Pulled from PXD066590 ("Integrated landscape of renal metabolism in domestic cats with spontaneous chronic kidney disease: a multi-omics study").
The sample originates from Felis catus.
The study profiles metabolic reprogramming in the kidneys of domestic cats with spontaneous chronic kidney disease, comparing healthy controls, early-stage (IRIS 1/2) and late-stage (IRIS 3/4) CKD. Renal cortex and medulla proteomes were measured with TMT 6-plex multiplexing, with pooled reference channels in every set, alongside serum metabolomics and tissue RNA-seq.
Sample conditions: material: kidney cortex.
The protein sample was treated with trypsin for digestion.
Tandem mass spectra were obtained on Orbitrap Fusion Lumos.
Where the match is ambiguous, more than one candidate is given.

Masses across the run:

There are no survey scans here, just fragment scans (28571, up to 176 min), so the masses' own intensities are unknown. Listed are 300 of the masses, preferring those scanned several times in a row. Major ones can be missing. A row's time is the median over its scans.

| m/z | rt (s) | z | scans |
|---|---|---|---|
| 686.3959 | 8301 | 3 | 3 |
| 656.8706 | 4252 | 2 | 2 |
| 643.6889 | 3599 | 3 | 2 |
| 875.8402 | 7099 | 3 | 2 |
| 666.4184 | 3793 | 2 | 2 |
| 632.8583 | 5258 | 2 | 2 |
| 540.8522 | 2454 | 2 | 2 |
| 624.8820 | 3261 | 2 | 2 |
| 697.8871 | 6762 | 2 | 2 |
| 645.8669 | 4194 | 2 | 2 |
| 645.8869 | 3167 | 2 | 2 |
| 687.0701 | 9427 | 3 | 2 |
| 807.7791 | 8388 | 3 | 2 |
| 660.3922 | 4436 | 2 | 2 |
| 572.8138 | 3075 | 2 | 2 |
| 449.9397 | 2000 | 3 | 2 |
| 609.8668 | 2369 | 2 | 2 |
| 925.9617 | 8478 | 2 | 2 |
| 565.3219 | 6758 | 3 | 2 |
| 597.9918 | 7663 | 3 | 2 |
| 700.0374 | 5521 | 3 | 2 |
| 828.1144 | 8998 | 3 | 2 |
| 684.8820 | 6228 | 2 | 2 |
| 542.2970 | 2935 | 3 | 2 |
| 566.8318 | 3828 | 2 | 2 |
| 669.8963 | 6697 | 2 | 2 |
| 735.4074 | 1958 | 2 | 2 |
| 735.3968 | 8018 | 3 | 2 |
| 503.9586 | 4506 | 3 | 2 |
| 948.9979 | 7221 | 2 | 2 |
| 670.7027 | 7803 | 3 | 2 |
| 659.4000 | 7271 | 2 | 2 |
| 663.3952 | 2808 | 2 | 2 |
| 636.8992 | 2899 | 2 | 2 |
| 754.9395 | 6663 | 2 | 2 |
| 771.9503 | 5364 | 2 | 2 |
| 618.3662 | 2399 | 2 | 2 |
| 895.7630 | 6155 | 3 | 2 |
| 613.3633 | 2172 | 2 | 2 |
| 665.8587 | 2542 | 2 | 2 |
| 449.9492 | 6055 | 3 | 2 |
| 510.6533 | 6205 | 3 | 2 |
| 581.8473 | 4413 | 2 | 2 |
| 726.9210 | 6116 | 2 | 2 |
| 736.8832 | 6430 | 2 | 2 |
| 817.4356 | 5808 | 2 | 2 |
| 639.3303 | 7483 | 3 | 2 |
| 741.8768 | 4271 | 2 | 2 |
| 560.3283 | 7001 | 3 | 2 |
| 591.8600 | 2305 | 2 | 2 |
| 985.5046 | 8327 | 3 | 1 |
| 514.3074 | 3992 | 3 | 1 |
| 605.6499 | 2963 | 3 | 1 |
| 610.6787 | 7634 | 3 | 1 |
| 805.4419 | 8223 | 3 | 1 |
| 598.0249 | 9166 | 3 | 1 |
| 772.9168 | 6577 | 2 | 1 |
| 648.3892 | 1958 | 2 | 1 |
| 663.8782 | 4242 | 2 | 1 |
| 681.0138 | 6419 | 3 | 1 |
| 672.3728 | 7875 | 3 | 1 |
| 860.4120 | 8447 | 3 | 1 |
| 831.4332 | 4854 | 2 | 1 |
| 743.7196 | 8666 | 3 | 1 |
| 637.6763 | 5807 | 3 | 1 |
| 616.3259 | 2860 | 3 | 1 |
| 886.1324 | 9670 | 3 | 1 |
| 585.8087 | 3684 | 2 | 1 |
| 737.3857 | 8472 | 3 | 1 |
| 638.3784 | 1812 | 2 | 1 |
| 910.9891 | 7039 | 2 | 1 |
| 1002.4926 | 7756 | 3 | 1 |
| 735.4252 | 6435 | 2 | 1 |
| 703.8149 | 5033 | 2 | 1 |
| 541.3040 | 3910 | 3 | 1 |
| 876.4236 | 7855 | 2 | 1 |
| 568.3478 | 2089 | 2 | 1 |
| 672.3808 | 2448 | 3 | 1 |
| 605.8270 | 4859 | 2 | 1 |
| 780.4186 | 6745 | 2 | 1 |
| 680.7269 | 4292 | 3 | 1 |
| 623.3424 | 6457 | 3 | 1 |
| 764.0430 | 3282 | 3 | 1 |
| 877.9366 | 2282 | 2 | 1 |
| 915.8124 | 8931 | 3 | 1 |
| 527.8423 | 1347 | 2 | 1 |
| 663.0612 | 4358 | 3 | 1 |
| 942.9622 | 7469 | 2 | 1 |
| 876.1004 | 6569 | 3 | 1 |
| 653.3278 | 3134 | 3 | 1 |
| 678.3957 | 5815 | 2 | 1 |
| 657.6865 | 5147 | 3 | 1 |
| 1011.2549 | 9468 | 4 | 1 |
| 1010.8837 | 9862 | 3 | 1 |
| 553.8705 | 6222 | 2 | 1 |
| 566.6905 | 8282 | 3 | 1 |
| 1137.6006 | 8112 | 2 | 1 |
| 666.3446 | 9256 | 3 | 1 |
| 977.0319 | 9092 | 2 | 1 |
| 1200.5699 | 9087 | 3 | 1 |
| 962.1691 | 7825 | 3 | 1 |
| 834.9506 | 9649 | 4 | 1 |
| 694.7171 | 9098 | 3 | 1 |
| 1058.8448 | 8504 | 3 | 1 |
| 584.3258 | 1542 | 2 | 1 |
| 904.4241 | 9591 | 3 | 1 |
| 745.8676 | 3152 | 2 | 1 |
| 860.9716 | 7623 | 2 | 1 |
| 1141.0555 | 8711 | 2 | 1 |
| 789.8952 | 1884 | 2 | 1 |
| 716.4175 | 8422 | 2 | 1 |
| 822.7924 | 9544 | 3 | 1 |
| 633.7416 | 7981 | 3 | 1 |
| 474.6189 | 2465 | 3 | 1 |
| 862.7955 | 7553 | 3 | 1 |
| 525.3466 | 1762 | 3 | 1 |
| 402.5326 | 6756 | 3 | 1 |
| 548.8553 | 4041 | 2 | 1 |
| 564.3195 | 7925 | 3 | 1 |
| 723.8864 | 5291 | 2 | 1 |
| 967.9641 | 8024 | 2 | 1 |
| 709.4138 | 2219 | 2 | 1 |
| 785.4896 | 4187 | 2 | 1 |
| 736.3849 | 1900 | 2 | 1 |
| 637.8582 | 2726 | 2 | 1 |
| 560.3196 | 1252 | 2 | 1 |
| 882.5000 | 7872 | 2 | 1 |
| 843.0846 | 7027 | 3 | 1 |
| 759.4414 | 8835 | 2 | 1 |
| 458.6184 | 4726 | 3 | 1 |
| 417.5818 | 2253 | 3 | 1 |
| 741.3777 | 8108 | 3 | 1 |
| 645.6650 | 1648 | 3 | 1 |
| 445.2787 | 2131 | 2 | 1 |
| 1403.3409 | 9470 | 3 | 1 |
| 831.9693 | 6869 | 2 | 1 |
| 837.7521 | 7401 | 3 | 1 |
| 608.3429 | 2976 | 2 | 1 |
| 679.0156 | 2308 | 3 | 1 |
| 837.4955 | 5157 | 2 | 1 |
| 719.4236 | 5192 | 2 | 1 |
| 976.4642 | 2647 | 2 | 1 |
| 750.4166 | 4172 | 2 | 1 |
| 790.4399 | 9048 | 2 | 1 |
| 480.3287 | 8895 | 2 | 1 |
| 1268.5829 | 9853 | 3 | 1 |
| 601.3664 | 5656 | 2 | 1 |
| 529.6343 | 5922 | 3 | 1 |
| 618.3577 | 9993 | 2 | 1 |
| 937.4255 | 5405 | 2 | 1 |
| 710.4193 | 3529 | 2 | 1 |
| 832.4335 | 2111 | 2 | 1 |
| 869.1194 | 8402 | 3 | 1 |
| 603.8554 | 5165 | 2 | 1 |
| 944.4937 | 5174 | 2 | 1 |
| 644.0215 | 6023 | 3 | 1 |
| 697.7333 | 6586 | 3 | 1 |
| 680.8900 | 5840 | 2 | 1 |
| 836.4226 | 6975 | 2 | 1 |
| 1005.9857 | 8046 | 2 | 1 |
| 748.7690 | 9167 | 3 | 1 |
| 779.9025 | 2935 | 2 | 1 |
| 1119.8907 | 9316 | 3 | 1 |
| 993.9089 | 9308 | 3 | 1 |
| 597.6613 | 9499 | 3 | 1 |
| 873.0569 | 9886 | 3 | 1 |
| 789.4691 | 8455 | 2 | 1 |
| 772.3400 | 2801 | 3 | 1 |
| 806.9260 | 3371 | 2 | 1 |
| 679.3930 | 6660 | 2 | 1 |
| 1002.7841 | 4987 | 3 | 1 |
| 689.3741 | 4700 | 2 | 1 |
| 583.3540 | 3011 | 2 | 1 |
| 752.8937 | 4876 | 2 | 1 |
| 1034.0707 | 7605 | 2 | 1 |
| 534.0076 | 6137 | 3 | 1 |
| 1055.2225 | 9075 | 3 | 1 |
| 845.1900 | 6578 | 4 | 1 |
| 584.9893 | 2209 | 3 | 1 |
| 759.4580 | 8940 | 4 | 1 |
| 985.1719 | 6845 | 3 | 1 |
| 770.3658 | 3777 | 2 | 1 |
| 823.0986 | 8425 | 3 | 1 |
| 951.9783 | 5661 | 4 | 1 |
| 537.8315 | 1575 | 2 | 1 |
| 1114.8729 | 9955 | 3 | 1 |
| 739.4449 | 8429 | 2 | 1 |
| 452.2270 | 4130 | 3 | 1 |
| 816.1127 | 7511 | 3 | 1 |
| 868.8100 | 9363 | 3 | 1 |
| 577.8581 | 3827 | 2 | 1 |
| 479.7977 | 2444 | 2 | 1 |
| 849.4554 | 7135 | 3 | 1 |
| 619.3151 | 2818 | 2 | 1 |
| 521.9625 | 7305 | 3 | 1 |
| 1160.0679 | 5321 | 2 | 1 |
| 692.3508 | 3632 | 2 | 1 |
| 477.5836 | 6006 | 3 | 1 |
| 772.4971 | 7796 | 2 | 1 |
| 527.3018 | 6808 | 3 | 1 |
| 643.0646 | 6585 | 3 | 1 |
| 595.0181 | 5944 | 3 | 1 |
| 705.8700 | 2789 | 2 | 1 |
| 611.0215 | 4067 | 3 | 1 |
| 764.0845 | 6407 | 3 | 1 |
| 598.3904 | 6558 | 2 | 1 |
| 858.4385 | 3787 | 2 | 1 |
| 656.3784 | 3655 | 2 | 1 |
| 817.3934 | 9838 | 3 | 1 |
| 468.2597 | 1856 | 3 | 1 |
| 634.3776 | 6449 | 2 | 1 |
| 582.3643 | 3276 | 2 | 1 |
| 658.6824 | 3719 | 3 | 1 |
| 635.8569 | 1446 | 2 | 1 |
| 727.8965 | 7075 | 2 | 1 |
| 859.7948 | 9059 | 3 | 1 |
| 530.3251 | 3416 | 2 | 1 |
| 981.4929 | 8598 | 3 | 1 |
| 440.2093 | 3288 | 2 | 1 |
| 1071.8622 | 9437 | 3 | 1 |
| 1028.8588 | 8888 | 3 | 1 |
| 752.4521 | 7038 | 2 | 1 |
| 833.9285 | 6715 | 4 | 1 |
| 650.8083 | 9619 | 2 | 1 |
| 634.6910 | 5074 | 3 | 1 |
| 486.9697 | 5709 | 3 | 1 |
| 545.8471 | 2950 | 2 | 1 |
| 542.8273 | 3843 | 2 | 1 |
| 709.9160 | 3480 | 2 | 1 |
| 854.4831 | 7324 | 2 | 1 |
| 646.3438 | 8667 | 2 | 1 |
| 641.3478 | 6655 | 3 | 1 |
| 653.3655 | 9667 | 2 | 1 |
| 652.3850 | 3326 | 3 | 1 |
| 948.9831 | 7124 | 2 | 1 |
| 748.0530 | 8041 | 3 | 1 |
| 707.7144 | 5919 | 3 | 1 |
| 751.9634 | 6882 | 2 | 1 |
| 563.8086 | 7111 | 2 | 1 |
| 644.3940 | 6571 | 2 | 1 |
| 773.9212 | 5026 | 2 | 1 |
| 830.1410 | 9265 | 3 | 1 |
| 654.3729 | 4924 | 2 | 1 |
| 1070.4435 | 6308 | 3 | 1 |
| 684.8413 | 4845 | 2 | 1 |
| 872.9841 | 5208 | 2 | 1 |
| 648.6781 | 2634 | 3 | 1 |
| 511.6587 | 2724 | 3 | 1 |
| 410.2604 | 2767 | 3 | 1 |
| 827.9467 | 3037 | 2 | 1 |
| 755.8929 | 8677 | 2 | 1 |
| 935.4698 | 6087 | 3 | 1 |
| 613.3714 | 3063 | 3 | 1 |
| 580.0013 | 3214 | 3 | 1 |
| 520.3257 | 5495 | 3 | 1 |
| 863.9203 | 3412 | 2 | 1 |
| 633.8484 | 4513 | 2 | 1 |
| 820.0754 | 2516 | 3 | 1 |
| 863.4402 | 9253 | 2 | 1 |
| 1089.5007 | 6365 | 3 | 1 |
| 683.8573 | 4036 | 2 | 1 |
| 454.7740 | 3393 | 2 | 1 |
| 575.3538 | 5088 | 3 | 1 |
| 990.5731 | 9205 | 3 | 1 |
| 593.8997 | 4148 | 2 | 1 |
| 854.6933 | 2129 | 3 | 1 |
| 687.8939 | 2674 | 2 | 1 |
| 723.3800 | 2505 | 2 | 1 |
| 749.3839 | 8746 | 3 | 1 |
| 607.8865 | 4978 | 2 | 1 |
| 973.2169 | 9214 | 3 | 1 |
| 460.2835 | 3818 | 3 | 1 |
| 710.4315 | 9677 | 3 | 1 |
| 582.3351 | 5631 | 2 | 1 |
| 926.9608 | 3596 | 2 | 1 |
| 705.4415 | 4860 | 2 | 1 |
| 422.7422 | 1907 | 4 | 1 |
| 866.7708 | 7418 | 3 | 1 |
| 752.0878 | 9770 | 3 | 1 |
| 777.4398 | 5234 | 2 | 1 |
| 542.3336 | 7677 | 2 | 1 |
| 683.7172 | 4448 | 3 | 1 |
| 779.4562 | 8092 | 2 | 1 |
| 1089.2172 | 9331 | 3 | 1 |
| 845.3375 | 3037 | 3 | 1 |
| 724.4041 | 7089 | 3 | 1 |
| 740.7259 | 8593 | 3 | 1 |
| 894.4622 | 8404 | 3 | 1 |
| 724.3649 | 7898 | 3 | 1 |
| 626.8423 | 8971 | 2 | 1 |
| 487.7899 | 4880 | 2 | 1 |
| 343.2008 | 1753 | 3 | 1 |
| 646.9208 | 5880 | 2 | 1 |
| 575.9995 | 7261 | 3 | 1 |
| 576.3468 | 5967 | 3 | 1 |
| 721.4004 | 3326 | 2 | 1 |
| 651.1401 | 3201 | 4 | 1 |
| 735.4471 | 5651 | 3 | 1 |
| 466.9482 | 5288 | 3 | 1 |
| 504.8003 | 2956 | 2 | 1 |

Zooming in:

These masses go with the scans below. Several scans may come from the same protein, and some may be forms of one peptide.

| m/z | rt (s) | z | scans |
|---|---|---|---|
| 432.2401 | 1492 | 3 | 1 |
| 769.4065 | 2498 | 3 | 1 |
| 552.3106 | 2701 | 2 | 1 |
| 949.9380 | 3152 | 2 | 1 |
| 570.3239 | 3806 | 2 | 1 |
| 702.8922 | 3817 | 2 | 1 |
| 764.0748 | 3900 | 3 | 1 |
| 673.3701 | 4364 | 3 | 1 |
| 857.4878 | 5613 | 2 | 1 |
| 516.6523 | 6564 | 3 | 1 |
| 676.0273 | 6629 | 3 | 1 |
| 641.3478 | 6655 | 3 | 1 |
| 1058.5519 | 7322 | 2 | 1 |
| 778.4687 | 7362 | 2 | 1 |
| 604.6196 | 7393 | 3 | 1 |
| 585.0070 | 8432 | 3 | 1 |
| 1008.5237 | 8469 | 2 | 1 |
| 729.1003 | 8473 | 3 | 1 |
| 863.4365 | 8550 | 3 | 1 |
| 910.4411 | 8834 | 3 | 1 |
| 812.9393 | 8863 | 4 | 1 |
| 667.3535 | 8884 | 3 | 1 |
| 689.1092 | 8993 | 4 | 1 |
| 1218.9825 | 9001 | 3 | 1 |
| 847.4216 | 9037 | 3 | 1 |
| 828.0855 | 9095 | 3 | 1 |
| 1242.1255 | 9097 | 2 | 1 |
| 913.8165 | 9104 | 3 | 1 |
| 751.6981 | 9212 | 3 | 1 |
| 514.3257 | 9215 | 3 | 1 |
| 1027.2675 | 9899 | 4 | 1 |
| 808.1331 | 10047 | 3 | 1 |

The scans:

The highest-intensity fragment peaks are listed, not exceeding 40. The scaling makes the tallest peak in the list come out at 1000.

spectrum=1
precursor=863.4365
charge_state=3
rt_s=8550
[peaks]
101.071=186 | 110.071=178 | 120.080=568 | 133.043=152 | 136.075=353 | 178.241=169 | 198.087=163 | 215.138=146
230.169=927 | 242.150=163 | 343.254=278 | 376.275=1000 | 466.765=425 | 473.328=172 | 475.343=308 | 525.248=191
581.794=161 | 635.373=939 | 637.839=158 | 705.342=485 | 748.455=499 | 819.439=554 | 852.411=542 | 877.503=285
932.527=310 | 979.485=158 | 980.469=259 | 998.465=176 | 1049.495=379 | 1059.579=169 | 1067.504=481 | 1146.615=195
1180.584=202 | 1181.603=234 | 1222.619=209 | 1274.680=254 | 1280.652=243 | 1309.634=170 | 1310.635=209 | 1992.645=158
Peptide call: no reliable match

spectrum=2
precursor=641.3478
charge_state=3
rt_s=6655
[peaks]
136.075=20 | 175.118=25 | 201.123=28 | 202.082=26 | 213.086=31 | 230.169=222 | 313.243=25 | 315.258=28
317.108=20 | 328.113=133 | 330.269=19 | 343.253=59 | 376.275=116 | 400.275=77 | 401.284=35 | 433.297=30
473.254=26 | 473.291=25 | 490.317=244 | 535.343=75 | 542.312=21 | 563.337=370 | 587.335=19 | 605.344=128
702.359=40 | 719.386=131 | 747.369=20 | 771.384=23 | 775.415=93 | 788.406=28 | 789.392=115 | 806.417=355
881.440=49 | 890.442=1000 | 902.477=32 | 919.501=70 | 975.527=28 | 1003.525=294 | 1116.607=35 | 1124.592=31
Peptide call: [TMT6plex]-IGYPDDIISNDNK[TMT6plex]
Confidence in the match: confident, 99%
Fragment assignments:
ion	m/z
y1	376.275
y2	490.317
y3	605.344
y4	719.386
y5	806.417
y6	919.501
b1	343.253
b2	400.275
b3	563.337
b5	775.415
b6	890.442
b7	1003.525
b8	1116.607
y2-NH3	473.291
y3-H2O	587.335
y4-NH3	702.359
y5-H2O	788.406
y5-NH3	789.392
y6-NH3	902.477
a1	315.258
a3	535.343
a7	975.527
internal-IS	201.123
internal-SN	202.082
internal-PD	213.086
internal-SND	317.108
internal-PDD	328.113
imm(Y)	136.075
intact tag	230.169

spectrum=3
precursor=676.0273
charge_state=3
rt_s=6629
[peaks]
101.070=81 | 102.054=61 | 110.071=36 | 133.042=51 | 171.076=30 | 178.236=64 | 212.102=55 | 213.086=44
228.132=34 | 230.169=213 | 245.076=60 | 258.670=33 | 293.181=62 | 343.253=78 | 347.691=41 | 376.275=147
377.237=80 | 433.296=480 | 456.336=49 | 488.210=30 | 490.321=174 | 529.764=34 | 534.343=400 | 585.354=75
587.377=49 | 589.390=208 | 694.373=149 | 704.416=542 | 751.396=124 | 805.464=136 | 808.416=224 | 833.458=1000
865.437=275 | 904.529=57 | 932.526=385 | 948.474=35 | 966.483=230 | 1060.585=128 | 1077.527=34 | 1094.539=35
Peptide call: [TMT6plex]-FLVDEVQTGGGC[Carbamidomethyl]TGK[TMT6plex]
Confidence in the match: confident, 99%
Fragment assignments:
ion	m/z
y1	376.275
y2	433.296
y3	534.343
y4	694.373
y4++	347.691
y5	751.396
y6	808.416
y7	865.437
y8	966.483
y9	1094.539
b1	377.237
b2	490.321
b3	589.390
b4	704.416
b5	833.458
b6	932.526
b7	1060.585
y3-H2O++	258.670
y8-H2O	948.474
a5	805.464
a6	904.529
internal-VQ	228.132
internal-DE	245.076
imm(Q)	101.070
imm(E)	102.054
imm(C(cam))	133.042
intact tag	230.169

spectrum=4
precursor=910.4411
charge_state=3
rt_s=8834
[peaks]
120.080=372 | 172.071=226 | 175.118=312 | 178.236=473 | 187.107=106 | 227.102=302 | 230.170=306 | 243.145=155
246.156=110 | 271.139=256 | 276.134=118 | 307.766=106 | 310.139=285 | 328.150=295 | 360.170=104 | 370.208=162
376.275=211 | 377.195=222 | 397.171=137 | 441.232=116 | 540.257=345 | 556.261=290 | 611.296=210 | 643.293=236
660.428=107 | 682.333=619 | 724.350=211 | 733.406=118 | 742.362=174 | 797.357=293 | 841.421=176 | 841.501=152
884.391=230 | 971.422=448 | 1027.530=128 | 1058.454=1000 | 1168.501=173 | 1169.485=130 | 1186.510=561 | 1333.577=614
Peptide call: VSPETIDSVVVGNVFQSSSDAAYMAR
Confidence in the match: confident, 98%
Fragment assignments:
ion	m/z
y1	175.118
y2	246.156
y3	377.195
y4	540.257
y5	611.296
y6	682.333
y7	797.357
y8	884.391
y9	971.422
y10	1058.454
y11	1186.510
y12	1333.577
b2	187.107
b7	742.362
b10	1027.530
y3-NH3	360.170
y11-H2O	1168.501
y11-NH3	1169.485
b7-H2O	724.350
internal-GN	172.071
internal-PE	227.102
internal-VGN	271.139
internal-FQ	276.134
internal-PET-H2O	310.139
internal-PET	328.150
internal-VVGN	370.208
internal-PETI	441.232
internal-PETID	556.261
internal-PETIDS	643.293
imm(F)	120.080

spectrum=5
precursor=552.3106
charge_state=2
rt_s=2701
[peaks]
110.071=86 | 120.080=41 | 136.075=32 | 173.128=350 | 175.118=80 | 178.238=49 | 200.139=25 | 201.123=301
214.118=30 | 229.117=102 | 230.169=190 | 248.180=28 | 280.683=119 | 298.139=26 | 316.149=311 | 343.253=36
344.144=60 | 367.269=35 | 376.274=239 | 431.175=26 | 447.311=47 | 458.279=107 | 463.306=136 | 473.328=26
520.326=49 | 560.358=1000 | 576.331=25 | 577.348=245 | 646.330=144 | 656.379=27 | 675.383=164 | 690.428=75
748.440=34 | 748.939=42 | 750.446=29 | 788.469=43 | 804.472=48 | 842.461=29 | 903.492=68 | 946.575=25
Peptide call: SLDLDPSK[TMT6plex]
Confidence in the match: confident, 99%
Fragment assignments:
ion	m/z
y1	376.274
y2	463.306
y3	560.358
y4	675.383
y5	788.469
y6	903.492
b2	201.123
b3	316.149
b3-H2O	298.139
a2	173.128
internal-LD	229.117
internal-DLD	344.144
intact tag	230.169

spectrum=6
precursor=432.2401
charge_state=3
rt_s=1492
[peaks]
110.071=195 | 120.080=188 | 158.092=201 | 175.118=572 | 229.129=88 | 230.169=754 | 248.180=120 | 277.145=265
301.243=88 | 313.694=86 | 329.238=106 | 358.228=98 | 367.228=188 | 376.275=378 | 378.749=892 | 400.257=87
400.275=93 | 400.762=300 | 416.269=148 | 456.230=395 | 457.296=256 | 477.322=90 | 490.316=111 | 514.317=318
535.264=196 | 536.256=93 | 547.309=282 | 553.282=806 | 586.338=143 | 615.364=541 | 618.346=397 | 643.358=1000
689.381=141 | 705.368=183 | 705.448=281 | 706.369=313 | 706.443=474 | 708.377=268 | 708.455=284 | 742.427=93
Peptide call: [TMT6plex]-GLGGEVPGSHR
Confidence in the match: confident, 99%
Fragment assignments:
ion	m/z
y1	175.118
y4	456.230
y5	553.282
y5++	277.145
b2	400.275
b3	457.296
b4	514.317
b5	643.358
b6	742.427
y1-NH3	158.092
y5-NH3	536.256
a5	615.364
imm(H)	110.071
intact tag	230.169

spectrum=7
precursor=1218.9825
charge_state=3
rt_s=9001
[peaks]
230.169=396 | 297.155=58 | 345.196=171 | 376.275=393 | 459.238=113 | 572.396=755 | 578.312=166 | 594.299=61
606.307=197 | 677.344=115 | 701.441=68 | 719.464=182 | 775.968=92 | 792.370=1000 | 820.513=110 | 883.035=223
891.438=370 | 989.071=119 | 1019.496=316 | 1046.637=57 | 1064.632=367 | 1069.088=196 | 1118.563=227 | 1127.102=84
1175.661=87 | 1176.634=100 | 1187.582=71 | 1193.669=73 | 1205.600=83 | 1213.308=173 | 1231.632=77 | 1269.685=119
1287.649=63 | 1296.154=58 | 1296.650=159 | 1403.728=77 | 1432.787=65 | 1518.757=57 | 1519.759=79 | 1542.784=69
Peptide call: [TMT6plex]-DNFADVQVSVVDC[Carbamidomethyl]PDLTK[TMT6plex]EPFTFPVK[TMT6plex]
Confidence in the match: confident, 99%
Fragment assignments:
ion	m/z
y1	376.275
y3	572.396
y4	719.464
y5	820.513
y7	1064.632
y8	1193.669
y9++	775.968
y11++	883.035
y13++	989.071
y14++	1069.088
b1	345.196
b2	459.238
b3	606.307
b4	677.344
b5	792.370
b6	891.438
b7	1019.496
b8	1118.563
b9	1205.600
b11	1403.728
b12	1518.757
b18++	1231.632
b19++	1296.154
y8-H2O	1175.661
b9-H2O	1187.582
b10-NH3	1287.649
a3	578.312
parent-NH3+++	1213.308
internal-LTK[TMT6plex]E	701.441
intact tag	230.169
b19++ iso1	1296.650
b12 iso1	1519.759

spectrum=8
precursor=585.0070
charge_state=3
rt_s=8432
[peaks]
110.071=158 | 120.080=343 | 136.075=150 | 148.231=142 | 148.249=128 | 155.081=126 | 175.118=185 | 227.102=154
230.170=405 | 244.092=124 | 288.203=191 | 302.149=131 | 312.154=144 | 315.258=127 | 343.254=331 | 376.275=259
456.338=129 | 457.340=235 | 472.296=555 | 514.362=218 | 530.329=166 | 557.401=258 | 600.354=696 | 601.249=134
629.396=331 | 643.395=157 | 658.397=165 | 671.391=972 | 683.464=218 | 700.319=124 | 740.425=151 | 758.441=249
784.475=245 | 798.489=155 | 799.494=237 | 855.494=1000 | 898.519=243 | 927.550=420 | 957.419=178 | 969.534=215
Peptide call: [TMT6plex]-LEQALNPEVLELR
Confidence in the match: confident, 99%
Fragment assignments:
ion	m/z
y1	175.118
y2	288.203
y4	530.329
y5	629.396
y6	758.441
y7	855.494
y8	969.534
b1	343.254
b2	472.296
b3	600.354
b4	671.391
b5	784.475
b6	898.519
y6-H2O	740.425
a1	315.258
a4	643.395
internal-PE	227.102
intact tag	230.170

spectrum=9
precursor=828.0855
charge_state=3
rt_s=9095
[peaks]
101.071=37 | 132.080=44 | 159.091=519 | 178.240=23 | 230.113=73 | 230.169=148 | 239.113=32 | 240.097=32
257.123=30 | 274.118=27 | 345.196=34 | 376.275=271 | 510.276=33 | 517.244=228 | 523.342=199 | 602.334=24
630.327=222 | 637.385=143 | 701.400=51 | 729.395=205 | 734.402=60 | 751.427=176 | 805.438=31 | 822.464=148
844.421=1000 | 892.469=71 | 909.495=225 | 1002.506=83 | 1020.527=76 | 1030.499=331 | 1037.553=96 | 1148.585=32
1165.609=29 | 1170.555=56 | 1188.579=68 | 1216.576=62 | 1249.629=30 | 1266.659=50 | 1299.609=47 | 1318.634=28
Peptide call: [TMT6plex]-DGDLVDWWTQQSANNFK[TMT6plex]
Confidence in the match: confident, 99%
Fragment assignments:
ion	m/z
y1	376.275
y2	523.342
y3	637.385
y4	751.427
y5	822.464
y6	909.495
y7	1037.553
y8	1165.609
y9	1266.659
b1	345.196
b3	517.244
b4	630.327
b5	729.395
b6	844.421
b7	1030.499
b8	1216.576
y4-NH3	734.402
y5-NH3	805.438
y6-NH3	892.469
y7-NH3	1020.527
y7-H2O++	510.276
y8-NH3	1148.585
y9-NH3	1249.629
b9-H2O	1299.609
a4	602.334
a5	701.400
a7	1002.506
a8	1188.579
internal-TQ	230.113
internal-QQ	257.123
imm(Q)	101.071
imm(W)	159.091
intact tag	230.169

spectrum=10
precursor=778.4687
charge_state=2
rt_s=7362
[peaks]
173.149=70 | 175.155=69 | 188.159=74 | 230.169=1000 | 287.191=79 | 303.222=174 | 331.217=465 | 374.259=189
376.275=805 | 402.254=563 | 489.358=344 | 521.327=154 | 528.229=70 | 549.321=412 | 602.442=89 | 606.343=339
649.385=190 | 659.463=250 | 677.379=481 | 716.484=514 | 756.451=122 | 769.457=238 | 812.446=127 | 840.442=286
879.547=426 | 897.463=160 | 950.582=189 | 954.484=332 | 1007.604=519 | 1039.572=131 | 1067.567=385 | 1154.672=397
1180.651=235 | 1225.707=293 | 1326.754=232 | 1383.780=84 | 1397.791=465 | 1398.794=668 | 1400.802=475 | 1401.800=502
Peptide call: [TMT6plex]-TAFGAYGGLLK[TMT6plex]
Confidence in the match: confident, 99%
Fragment assignments:
ion	m/z
y1	376.275
y2	489.358
y3	602.442
y4	659.463
y5	716.484
y6	879.547
y7	950.582
y8	1007.604
y9	1154.672
y10	1225.707
b1	331.217
b2	402.254
b3	549.321
b4	606.343
b5	677.379
b6	840.442
b7	897.463
b8	954.484
b9	1067.567
b10	1180.651
a1	303.222
a2	374.259
a3	521.327
a5	649.385
a6	812.446
a9	1039.572
parent-H2O++	769.457
intact tag	230.169

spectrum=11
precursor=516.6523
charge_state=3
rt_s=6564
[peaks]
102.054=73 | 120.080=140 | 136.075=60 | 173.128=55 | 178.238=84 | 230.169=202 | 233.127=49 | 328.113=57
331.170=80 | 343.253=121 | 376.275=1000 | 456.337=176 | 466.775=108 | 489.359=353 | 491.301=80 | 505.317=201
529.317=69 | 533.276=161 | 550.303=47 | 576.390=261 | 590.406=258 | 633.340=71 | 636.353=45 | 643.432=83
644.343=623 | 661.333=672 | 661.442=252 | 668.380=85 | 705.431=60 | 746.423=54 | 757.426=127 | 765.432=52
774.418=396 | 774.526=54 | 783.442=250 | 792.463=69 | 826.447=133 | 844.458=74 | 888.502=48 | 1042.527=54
Peptide call: [TMT6plex]-SSEQILATLK[TMT6plex]
Confidence in the match: confident, 99%
Fragment assignments:
ion	m/z
y1	376.275
y2	489.359
y3	590.406
y4	661.442
y5	774.526
b3	533.276
b4	661.333
b5	774.418
y4-H2O	643.432
a4	633.340
a5	746.423
imm(E)	102.054
intact tag	230.169

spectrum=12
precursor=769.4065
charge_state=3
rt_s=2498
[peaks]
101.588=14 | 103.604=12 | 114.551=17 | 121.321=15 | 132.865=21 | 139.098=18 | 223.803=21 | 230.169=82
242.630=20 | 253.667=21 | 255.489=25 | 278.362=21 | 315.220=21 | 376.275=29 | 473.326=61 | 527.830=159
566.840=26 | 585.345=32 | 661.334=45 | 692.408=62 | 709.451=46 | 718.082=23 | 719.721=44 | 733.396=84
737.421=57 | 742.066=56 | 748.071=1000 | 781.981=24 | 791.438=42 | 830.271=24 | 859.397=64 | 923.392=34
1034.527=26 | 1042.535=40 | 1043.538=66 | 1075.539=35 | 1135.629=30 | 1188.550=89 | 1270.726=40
Peptide call: [TMT6plex]-SESQM[Oxidation]DITDINTPRPK[TMT6plex]
Confidence in the match: confident, 99%
Fragment assignments:
ion	m/z
y1	376.275
y2	473.326
y3++	315.220
y7++	527.830
y8++	585.345
y9	1270.726
y10++	692.408
b4	661.334
b6	923.392
y4-NH3	709.451
b6-CH4SO	859.397
b9-CH4SO	1188.550
parent-CH4SO+++	748.071
intact tag	230.169

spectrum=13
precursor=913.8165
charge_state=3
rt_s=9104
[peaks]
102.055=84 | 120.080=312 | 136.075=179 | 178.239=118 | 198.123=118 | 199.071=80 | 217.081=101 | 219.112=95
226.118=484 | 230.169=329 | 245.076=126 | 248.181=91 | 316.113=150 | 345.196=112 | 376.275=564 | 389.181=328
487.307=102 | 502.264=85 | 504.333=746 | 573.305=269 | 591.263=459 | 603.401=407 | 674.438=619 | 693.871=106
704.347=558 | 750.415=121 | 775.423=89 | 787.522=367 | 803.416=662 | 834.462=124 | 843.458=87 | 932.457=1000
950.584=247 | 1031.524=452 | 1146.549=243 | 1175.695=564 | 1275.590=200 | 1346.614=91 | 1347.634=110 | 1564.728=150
Peptide call: [TMT6plex]-DMDLVEVN[Deamidated]EAFAPQYLAVQK[TMT6plex]
Confidence in the match: confident, 99%
Fragment assignments:
ion	m/z
y1	376.275
y2	504.333
y3	603.401
y4	674.438
y5	787.522
y6	950.584
y8	1175.695
b1	345.196
b3	591.263
b4	704.347
b5	803.416
b6	932.457
b7	1031.524
b8	1146.549
b9	1275.590
b12	1564.728
y2-NH3	487.307
a5	775.423
internal-PQ-CO	198.123
internal-N[Deamidated]E-CO	217.081
internal-AF	219.112
internal-PQ	226.118
internal-N[Deamidated]E	245.076
internal-N[Deamidated]EA	316.113
internal-PQY	389.181
internal-PQYL	502.264
internal-PQYLA	573.305
imm(E)	102.055
imm(F)	120.080
imm(Y)	136.075
intact tag	230.169

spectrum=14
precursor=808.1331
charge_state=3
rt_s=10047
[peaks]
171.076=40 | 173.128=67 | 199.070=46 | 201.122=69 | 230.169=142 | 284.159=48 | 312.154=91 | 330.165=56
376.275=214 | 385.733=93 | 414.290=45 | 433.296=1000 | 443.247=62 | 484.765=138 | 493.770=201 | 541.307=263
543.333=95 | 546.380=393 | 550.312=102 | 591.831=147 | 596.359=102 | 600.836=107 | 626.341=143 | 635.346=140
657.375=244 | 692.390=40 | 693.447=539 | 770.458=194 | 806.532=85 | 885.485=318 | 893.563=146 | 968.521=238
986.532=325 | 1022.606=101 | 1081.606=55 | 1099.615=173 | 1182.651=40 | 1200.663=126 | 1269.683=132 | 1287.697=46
Peptide call: [TMT6plex]-AIENIDTLTSLESLFLGK[TMT6plex]
Confidence in the match: confident, 99%
Fragment assignments:
ion	m/z
y1	376.275
y2	433.296
y3	546.380
y4	693.447
y5	806.532
y6	893.563
y7	1022.606
b2	414.290
b3	543.333
b4	657.375
b5	770.458
b6	885.485
b7	986.532
b8	1099.615
b9	1200.663
b10	1287.697
b7-H2O	968.521
b8-H2O	1081.606
b9-H2O	1182.651
b10-H2O	1269.683
internal-SL-CO	173.128
internal-SL	201.122
internal-IDT-H2O	312.154
internal-IDT	330.165
internal-IDTL	443.247
intact tag	230.169

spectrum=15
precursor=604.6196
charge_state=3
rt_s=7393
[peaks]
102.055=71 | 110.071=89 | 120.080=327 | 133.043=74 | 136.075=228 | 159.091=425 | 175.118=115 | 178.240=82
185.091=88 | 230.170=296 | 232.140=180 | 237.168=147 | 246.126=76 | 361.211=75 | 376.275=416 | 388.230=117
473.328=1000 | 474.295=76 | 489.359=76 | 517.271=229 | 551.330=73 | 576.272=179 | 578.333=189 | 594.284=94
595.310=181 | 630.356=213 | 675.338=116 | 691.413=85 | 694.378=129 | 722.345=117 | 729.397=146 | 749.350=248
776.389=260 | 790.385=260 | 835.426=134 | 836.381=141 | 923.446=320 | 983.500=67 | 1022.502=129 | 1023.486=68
Peptide call: [TMT6plex]-MLC[Carbamidomethyl]DSWC[Carbamidomethyl]IEAAAR
Confidence in the match: confident, 99%
Fragment assignments:
ion	m/z
y1	175.118
y4	388.230
y5	517.271
y6	630.356
y7	790.385
b1	361.211
b2	474.295
b4	749.350
b5	836.381
imm(E)	102.055
imm(C(cam))	133.043
imm(W)	159.091
intact tag	230.170

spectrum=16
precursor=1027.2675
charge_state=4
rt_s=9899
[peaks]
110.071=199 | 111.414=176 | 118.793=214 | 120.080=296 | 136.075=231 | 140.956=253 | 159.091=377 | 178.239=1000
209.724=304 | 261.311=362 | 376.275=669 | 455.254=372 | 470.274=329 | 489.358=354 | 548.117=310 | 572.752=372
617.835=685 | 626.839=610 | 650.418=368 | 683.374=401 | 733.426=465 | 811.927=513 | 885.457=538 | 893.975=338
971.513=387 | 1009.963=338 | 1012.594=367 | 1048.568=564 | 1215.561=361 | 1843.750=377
Peptide call: [TMT6plex]-IENVSHLTELQEFWMNDNLLESWSDLDELK[TMT6plex]
Confidence in the match: probable, 90%
Fragment assignments:
ion	m/z
y1	376.275
y2	489.358
y4	733.426
y7	1048.568
y8++	617.835
b6++	455.254
b9++	626.839
b10++	683.374
b12++	811.927
b13++	885.457
b18++	1215.561
imm(H)	110.071
imm(F)	120.080
imm(W)	159.091

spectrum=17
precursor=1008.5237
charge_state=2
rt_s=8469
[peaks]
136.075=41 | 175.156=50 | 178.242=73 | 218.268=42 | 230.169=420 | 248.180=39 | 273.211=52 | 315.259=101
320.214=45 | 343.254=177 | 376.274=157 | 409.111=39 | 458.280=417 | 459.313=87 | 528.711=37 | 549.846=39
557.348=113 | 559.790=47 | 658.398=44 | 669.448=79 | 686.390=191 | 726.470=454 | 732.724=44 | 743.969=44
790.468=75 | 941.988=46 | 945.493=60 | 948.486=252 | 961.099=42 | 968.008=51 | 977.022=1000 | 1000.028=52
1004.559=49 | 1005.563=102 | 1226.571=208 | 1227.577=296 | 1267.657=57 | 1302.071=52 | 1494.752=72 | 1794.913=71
Peptide call: [TMT6plex]-IDVEFDYDGPLM[Oxidation]K[TMT6plex]
Confidence in the match: confident, 99%
Fragment assignments:
ion	m/z
y1	376.274
y5	790.468
b1	343.254
b2	458.280
b3	557.348
b4	686.390
b6	948.486
b8	1226.571
y2-CH4SO	459.313
y4-CH4SO	669.448
y5-CH4SO	726.470
y7-CH4SO	1004.559
a1	315.259
a4	658.398
imm(Y)	136.075
intact tag	230.169
b8 iso1	1227.577

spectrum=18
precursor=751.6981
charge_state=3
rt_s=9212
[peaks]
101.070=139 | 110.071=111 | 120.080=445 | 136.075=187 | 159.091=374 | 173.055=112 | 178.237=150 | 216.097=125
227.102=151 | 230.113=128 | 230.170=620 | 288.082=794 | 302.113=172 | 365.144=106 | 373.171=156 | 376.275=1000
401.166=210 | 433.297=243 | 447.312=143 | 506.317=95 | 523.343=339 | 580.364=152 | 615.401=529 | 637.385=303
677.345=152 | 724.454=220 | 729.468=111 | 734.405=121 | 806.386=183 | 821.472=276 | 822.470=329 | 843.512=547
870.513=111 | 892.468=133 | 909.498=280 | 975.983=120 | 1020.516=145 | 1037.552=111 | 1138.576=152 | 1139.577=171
Compared with scan 9, the neutral mass is about 229.16 Da lighter. Shared peaks include that scan's y1, y2, y3, y5, y6 and y7. Moved by the same mass: scan 9's b3 to 288.082, b4 to 401.166.
Peptide call: DGDLVDWWTQQSANNFK[TMT6plex]
Confidence in the match: confident, 99%
Fragment assignments:
ion	m/z
y1	376.275
y2	523.343
y3	637.385
y5	822.470
y6	909.498
y7	1037.552
b2	173.055
b3	288.082
b4	401.166
y2-NH3	506.317
y4-NH3	734.405
y6-NH3	892.468
a4	373.171
internal-QS	216.097
internal-TQ	230.113
internal-DW	302.113
imm(Q)	101.070
imm(F)	120.080
imm(W)	159.091
intact tag	230.170

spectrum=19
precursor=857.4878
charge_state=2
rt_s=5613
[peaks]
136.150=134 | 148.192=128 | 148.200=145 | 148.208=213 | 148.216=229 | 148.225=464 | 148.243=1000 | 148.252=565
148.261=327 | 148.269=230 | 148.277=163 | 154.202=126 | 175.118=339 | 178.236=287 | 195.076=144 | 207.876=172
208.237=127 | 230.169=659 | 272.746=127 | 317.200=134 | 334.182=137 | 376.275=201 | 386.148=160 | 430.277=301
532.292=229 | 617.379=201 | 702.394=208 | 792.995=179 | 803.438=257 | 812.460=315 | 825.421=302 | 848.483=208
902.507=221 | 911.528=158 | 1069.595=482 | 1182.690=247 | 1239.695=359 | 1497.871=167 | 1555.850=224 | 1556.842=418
Peptide call: [TMT6plex]-SSAGLGTVGPVEAAIR
Confidence in the match: confident, 99%
Fragment assignments:
ion	m/z
y1	175.118
y4	430.277
y8	812.460
y9	911.528
y11	1069.595
y12	1182.690
y13	1239.695
b1	317.200
b4	532.292
b6	702.394
b7	803.438
b8	902.507
parent-H2O++	848.483
intact tag	230.169

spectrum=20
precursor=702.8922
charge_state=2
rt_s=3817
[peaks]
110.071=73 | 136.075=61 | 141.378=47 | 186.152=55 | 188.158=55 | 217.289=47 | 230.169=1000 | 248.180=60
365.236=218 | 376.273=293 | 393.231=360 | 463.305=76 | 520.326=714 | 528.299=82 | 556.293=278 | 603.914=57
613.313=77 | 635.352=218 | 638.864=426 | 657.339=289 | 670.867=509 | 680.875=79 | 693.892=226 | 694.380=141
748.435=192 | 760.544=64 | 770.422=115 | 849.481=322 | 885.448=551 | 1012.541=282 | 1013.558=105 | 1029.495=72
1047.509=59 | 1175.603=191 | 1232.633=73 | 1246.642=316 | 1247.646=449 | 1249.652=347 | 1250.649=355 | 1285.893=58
Peptide call: [TMT6plex]-YYTLN[Deamidated]GSK[TMT6plex]
Confidence in the match: confident, 99%
Fragment assignments:
ion	m/z
y1	376.273
y2	463.305
y3	520.326
y4	635.352
y5	748.435
y6	849.481
y7	1012.541
b1	393.231
b2	556.293
b3	657.339
b4	770.422
b5	885.448
b7	1029.495
a1	365.236
a2	528.299
parent-NH3++	694.380
imm(Y)	136.075
intact tag	230.169

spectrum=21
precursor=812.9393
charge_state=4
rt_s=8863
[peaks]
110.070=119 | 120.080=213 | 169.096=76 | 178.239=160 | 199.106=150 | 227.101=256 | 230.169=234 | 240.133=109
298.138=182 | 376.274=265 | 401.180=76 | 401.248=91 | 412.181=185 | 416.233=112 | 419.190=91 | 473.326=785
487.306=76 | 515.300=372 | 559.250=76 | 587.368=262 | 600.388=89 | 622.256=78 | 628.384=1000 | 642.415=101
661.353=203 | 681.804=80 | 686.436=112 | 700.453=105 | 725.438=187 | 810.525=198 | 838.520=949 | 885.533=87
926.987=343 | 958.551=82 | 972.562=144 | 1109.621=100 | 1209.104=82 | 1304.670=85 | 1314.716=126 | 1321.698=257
Peptide call: [TMT6plex]-GEVLPLPEANFPSFSLPDHSNALNPK[TMT6plex]
Confidence in the match: confident, 99%
Fragment assignments:
ion	m/z
y1	376.274
y2	473.326
y3	587.368
y4	700.453
y6	885.533
y7	972.562
y8	1109.621
y10	1321.698
y10++	661.353
y15++	926.987
b2	416.233
b3	515.300
b4	628.384
b5	725.438
b6	838.520
y10-NH3	1304.670
a3	487.306
a4	600.388
a6	810.525
internal-PE-CO	199.106
internal-PE	227.101
internal-PEA	298.138
internal-PEAN	412.181
internal-PSFS	419.190
internal-PEANF	559.250
internal-PDHSNA	622.256
imm(H)	110.070
imm(F)	120.080
intact tag	230.169
Further peaks fit a co-eluting peptide: [TMT6plex]-WLISTQLDQPAAVVVNPK[TMT6plex] (3+), giving b3 642.415, y4 686.436, b6 958.551, b9 1314.716

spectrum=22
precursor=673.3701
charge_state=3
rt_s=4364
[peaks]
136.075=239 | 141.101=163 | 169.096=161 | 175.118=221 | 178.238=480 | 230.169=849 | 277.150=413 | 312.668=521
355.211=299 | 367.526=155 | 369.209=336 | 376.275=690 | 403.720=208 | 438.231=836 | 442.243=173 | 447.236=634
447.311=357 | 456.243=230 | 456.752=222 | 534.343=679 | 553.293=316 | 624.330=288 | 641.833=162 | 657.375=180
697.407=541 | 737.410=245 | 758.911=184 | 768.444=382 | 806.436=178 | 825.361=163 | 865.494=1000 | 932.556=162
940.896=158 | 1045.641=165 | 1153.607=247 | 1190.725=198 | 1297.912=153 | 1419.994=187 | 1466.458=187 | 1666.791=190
Peptide call: [TMT6plex]-ADHALSSLEPAYSAK[TMT6plex]
Confidence in the match: confident, 99%
Fragment assignments:
ion	m/z
y1	376.275
y2	447.311
y3	534.343
y4	697.407
y5	768.444
y6	865.494
b3	553.293
b3++	277.150
b4	624.330
b4++	312.668
b5	737.410
b5++	369.209
b7++	456.243
b9	1153.607
b6-H2O	806.436
b6-H2O++	403.720
b7-H2O++	447.236
internal-PA-CO	141.101
internal-PA	169.096
imm(Y)	136.075
intact tag	230.169

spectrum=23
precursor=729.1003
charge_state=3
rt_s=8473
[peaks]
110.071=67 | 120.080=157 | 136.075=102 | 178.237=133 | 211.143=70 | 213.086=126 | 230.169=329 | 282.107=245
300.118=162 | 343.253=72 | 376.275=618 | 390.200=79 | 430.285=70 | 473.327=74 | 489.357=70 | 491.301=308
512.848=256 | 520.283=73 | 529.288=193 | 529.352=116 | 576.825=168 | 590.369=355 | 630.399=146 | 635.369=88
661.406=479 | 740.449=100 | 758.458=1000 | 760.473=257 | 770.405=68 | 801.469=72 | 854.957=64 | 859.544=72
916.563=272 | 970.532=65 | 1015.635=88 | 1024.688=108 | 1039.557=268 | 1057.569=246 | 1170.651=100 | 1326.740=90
Peptide call: [TMT6plex]-ISVTQPDSIVGVVAVDK[TMT6plex]
Confidence in the match: confident, 99%
Fragment assignments:
ion	m/z
y1	376.275
y2	491.301
y3	590.369
y4	661.406
y5	760.473
y6	859.544
y7	916.563
y8	1015.635
b1	343.253
b2	430.285
b3	529.352
b4	630.399
b5	758.458
b7	970.532
b8	1057.569
b9	1170.651
b11	1326.740
b5-H2O	740.449
b8-H2O	1039.557
internal-PD	213.086
internal-PDS-H2O	282.107
internal-PDS	300.118
intact tag	230.169

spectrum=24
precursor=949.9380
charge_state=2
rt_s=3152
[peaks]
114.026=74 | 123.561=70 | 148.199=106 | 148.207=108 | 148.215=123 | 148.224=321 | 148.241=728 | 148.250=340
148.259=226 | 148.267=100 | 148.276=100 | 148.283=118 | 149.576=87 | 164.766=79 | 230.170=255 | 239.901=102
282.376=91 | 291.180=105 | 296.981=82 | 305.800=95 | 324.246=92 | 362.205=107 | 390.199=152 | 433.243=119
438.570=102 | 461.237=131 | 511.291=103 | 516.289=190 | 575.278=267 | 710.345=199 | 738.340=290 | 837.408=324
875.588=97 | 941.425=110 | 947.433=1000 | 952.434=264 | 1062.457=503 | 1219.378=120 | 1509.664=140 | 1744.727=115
Peptide call: [TMT6plex]-C[Carbamidomethyl]ANYVN[Deamidated]GNMENAVGR
Confidence in the match: confident, 99%
Fragment assignments:
ion	m/z
y5	516.289
y9	947.433
y10	1062.457
y14	1509.664
b1	390.199
b2	461.237
b3	575.278
b4	738.340
b5	837.408
b6	952.434
a1	362.205
a2	433.243
a4	710.345
parent-NH3++	941.425
intact tag	230.170

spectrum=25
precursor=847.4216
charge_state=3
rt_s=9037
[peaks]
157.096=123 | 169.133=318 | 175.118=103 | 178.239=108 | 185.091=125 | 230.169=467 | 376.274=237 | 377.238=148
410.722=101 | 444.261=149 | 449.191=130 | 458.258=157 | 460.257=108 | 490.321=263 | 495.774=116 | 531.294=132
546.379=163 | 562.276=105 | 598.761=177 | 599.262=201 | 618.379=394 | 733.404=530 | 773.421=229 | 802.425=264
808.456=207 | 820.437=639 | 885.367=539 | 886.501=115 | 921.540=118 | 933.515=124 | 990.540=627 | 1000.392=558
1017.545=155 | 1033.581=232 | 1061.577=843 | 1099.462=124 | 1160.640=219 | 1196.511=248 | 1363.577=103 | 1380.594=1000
Peptide call: no peptide assigned

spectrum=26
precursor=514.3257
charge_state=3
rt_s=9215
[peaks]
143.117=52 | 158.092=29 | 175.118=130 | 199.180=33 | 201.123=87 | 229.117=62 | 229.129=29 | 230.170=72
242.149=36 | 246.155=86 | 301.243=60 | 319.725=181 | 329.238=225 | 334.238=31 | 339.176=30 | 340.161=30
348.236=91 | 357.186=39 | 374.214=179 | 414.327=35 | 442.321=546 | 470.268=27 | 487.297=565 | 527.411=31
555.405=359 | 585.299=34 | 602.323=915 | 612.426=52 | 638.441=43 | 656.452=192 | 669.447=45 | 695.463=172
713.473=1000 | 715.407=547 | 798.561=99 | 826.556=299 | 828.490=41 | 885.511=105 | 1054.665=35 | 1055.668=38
Peptide call: [TMT6plex]-VLLTGLLDLQAR
Confidence in the match: confident, 99%
Fragment assignments:
ion	m/z
y1	175.118
y2	246.155
y3	374.214
y4	487.297
y5	602.323
y6	715.407
y7	828.490
y8	885.511
b1	329.238
b2	442.321
b3	555.405
b4	656.452
b5	713.473
b6	826.556
b8	1054.665
y1-NH3	158.092
y2-NH3	229.129
y3-NH3	357.186
y4-NH3	470.268
y5-NH3	585.299
b4-H2O	638.441
b5-H2O	695.463
a1	301.243
a2	414.327
a3	527.411
a6	798.561
internal-LD-CO	201.123
internal-LD	229.117
internal-LQ	242.149
intact tag	230.170
b8 iso1	1055.668

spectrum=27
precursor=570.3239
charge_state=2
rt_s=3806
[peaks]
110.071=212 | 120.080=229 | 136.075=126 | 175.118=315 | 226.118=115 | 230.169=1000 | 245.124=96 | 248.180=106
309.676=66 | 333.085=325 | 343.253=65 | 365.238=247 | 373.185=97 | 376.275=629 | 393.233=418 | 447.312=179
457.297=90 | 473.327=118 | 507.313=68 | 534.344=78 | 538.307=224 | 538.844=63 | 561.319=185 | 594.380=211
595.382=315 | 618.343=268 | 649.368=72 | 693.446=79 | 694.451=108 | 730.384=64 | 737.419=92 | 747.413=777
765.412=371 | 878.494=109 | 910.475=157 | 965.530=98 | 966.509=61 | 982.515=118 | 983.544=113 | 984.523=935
Peptide call: [TMT6plex]-YPQFISR
Confidence in the match: probable, 95%
Fragment assignments:
ion	m/z
y1	175.118
y6	747.413
b1	393.233
b3	618.343
b4	765.412
b5	878.494
b6	965.530
y2-NH3	245.124
y6-NH3	730.384
a1	365.238
a4	737.419
parent-H2O++	561.319
internal-PQF	373.185
imm(F)	120.080
imm(Y)	136.075
intact tag	230.169

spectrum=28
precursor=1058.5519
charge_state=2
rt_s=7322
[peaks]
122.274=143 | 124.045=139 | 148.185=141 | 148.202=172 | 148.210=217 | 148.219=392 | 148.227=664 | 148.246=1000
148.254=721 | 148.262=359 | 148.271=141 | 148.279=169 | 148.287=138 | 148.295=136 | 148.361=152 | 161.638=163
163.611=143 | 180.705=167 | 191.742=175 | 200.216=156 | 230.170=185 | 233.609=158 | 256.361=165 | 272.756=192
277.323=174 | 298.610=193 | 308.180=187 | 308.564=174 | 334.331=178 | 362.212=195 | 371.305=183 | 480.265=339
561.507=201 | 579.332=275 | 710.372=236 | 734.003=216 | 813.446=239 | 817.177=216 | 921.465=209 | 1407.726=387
Peptide call: [TMT6plex]-SYVMPNAPVDEAVPLER
Confidence in the match: probable, 90%
Fragment assignments:
ion	m/z
y7	813.446
b2	480.265
b3	579.332
b4	710.372
b6	921.465
intact tag	230.170

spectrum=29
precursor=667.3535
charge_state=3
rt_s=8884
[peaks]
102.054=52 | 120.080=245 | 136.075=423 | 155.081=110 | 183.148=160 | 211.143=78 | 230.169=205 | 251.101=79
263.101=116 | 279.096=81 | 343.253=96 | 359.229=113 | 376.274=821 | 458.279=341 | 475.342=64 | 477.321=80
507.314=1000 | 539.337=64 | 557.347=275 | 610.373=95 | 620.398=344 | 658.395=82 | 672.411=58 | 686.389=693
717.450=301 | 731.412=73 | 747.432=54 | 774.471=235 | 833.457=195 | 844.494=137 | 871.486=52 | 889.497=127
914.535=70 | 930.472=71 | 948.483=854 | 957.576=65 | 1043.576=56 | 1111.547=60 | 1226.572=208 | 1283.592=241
Compared with scan 17, the neutral mass is about 15.99 Da lighter. Shared peaks include that scan's b1, b2, b3, b4, b6, b8 and y1. Shifted by that mass: that scan's y5 to 774.471.
Peptide call: [TMT6plex]-IDVEFDYDGPLMK[TMT6plex]
Confidence in the match: confident, 99%
Fragment assignments:
ion	m/z
y1	376.274
y2	507.314
y3	620.398
y4	717.450
y4++	359.229
y5	774.471
y6	889.497
b1	343.253
b2	458.279
b3	557.347
b4	686.389
b5	833.457
b6	948.483
b7	1111.547
b8	1226.572
b9	1283.592
y6-H2O	871.486
b3-H2O	539.337
b6-H2O	930.472
a4	658.395
internal-GP	155.081
internal-PL-CO	183.148
internal-PL	211.143
internal-DY-CO	251.101
internal-FD	263.101
internal-DY	279.096
imm(E)	102.054
imm(F)	120.080
imm(Y)	136.075
intact tag	230.169

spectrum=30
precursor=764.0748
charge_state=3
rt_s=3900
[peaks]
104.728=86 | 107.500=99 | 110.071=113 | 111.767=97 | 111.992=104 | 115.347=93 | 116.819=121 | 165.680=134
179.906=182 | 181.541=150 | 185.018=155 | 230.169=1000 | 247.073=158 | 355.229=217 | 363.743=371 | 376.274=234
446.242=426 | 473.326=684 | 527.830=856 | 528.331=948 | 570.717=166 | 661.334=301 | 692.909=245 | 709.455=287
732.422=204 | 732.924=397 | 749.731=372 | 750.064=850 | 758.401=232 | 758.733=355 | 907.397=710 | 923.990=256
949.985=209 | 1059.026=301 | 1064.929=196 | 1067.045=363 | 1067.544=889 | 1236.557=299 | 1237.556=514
Relative to scan 12, the neutral mass is about 16.00 Da lighter. The peaks in common include scan 12's b4, y1, y2 and y7++. Shifted by that mass: that scan's b6 to 907.397.
Peptide call: [TMT6plex]-SESQMDITDINTPRPK[TMT6plex]
Confidence in the match: probable, 90%
Fragment assignments:
ion	m/z
y1	376.274
y2	473.326
y4++	363.743
y7++	527.830
b2	446.242
b4	661.334
b6	907.397
b9	1236.557
y4-NH3	709.455
y4-NH3++	355.229
parent-NH3+++	758.401
intact tag	230.169
y7++ iso1	528.331
parent-NH3+++ iso1	758.733

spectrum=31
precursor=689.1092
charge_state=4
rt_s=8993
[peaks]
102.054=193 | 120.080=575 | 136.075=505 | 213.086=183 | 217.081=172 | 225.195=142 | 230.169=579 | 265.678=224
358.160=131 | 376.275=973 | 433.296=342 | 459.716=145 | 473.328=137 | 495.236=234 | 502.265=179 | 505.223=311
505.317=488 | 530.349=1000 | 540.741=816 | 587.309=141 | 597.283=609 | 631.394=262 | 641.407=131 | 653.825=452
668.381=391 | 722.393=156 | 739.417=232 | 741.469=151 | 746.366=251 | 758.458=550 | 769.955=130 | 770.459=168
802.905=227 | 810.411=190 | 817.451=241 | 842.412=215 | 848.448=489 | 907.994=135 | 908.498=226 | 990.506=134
Peptide call: [TMT6plex]-YHDFGC[Carbamidomethyl]ALLANLFASEGQPGK[TMT6plex]
Confidence in the match: probable, 90%
Fragment assignments:
ion	m/z
y1	376.275
y2	433.296
y3	530.349
y3++	265.678
b6++	505.223
b7++	540.741
b8++	597.283
b9++	653.825
b11++	746.366
b12++	802.905
internal-SE	217.081
imm(E)	102.054
imm(F)	120.080
imm(Y)	136.075
intact tag	230.169

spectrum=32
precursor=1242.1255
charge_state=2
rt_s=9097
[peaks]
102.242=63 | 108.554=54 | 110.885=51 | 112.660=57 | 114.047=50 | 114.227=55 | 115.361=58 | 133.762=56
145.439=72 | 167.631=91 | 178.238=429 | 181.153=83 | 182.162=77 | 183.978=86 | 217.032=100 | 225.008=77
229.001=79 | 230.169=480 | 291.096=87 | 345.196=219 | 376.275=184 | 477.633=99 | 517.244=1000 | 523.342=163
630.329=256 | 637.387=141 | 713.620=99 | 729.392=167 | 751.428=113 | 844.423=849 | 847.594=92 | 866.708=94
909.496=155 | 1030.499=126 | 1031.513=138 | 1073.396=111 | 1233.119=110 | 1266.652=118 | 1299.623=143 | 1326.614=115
Peptide call: [TMT6plex]-DGDLVDWWTQQSANNFK[TMT6plex] isolated at M+1
Confidence in the match: confident, 99%
Fragment assignments:
ion	m/z
y1	376.275
y2	523.342
y3	637.387
y4	751.428
y6	909.496
y9	1266.652
b1	345.196
b3	517.244
b4	630.329
b5	729.392
b6	844.423
b7	1030.499
b9-H2O	1299.623
parent-NH3++	1233.119
intact tag	230.169

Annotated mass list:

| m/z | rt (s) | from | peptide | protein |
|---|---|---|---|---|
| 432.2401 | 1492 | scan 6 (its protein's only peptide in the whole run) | [TMT6plex]-GLGGEVPGSHR | TMEM205 (rests on one peptide) |
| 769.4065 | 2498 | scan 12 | [TMT6plex]-SESQM[Oxidation]DITDINTPRPK[TMT6plex] | MME |
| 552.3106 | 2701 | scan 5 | SLDLDPSK[TMT6plex] | ACAA2 |
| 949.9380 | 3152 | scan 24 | [TMT6plex]-C[Carbamidomethyl]ANYVN[Deamidated]GNMENAVGR | MME |
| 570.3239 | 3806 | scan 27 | [TMT6plex]-YPQFISR | ABAT |
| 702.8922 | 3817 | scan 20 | [TMT6plex]-YYTLN[Deamidated]GSK[TMT6plex] | ACADVL |
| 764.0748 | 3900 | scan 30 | [TMT6plex]-SESQMDITDINTPRPK[TMT6plex] | MME |
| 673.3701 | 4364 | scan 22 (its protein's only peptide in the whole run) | [TMT6plex]-ADHALSSLEPAYSAK[TMT6plex] | BROX (rests on one peptide) |
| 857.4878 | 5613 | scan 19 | [TMT6plex]-SSAGLGTVGPVEAAIR | Uncharacterized protein (A0ABI8A9X9) |
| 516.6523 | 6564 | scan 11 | [TMT6plex]-SSEQILATLK[TMT6plex] | PRPF19 |
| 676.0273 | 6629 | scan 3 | [TMT6plex]-FLVDEVQTGGGC[Carbamidomethyl]TGK[TMT6plex] | ABAT |
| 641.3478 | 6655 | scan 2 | [TMT6plex]-IGYPDDIISNDNK[TMT6plex] | MME |
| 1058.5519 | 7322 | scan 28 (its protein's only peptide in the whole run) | [TMT6plex]-SYVMPNAPVDEAVPLER | ENDOG (rests on one peptide) |
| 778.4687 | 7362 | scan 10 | [TMT6plex]-TAFGAYGGLLK[TMT6plex] | ACAA2 |
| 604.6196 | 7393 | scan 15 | [TMT6plex]-MLC[Carbamidomethyl]DSWC[Carbamidomethyl]IEAAAR | ACADVL |
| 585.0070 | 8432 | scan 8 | [TMT6plex]-LEQALNPEVLELR | Uncharacterized protein (A0ABI8A9X9) |
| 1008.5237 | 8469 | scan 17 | [TMT6plex]-IDVEFDYDGPLM[Oxidation]K[TMT6plex] | ABAT |
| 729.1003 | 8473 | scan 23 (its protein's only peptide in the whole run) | [TMT6plex]-ISVTQPDSIVGVVAVDK[TMT6plex] | CD109 (rests on one peptide) |
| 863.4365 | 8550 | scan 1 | unassigned | - |
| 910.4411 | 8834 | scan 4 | VSPETIDSVVVGNVFQSSSDAAYMAR | ACAA2 |
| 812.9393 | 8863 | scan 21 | [TMT6plex]-GEVLPLPEANFPSFSLPDHSNALNPK[TMT6plex] | HRG |
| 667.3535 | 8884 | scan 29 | [TMT6plex]-IDVEFDYDGPLMK[TMT6plex] | ABAT |
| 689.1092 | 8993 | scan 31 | [TMT6plex]-YHDFGC[Carbamidomethyl]ALLANLFASEGQPGK[TMT6plex] | CD1H11orf54 |
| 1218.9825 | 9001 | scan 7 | [TMT6plex]-DNFADVQVSVVDC[Carbamidomethyl]PDLTK[TMT6plex]EPFTFPVK[TMT6plex] | CD1H11orf54 |
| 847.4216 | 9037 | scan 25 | unassigned | - |
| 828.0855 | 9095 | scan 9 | [TMT6plex]-DGDLVDWWTQQSANNFK[TMT6plex] | MME |
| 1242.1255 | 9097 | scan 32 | [TMT6plex]-DGDLVDWWTQQSANNFK[TMT6plex] isolated at M+1 | MME |
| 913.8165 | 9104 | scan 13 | [TMT6plex]-DMDLVEVN[Deamidated]EAFAPQYLAVQK[TMT6plex] | ACAA2 |
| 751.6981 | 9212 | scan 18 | DGDLVDWWTQQSANNFK[TMT6plex] | MME |
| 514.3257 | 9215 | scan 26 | [TMT6plex]-VLLTGLLDLQAR | ABAT |
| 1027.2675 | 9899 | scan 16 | [TMT6plex]-IENVSHLTELQEFWMNDNLLESWSDLDELK[TMT6plex] | PPP1R7 |
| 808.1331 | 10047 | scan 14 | [TMT6plex]-AIENIDTLTSLESLFLGK[TMT6plex] | PPP1R7 |

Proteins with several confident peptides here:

- Scans 2, 9, 12, 18, 24, 30 and 32: 4 peptides of Neprilysin (MME, A0ABI7WS94). These scans cover residues 4-19, 410-424, 479-491 and 599-615 of its 749 residues.
- Scans 3, 17, 26, 27 and 29: 4 peptides of 4-aminobutyrate aminotransferase, mitochondrial (ABAT, A0ABI7WPM3). These scans cover residues 35-47, 323-337 and 414-432 of its 584 residues.
- Scans 4, 5, 10 and 13: 4 peptides of Acetyl-CoA acyltransferase 2 (ACAA2, A0ABI7Y556). These scans cover residues 15-25, 46-71 and 313-340 of its 397 residues.
- Scans 7 and 31: 2 peptides of Chromosome 11 open reading frame 54 (CD1H11orf54, A0ABI7XIT2). These scans cover residues 9-34 and 132-152 of its 298 residues.
- Scans 8 and 19: 2 peptides of Uncharacterized protein (A0ABI8A9X9). These scans cover residues 22-37 and 40-52 of its 182 residues.
- Scans 14 and 16: 2 peptides of Protein phosphatase 1 regulatory subunit 7 (PPP1R7, A0ABI7XGP7). These scans cover residues 194-211 and 283-312 of its 354 residues.
- Scans 15 and 20: 2 peptides of Very long-chain specific acyl-CoA dehydrogenase, mitochondrial (ACADVL, A0ABI7XMS7). These scans cover residues 240-247 and 601-613 of its 655 residues.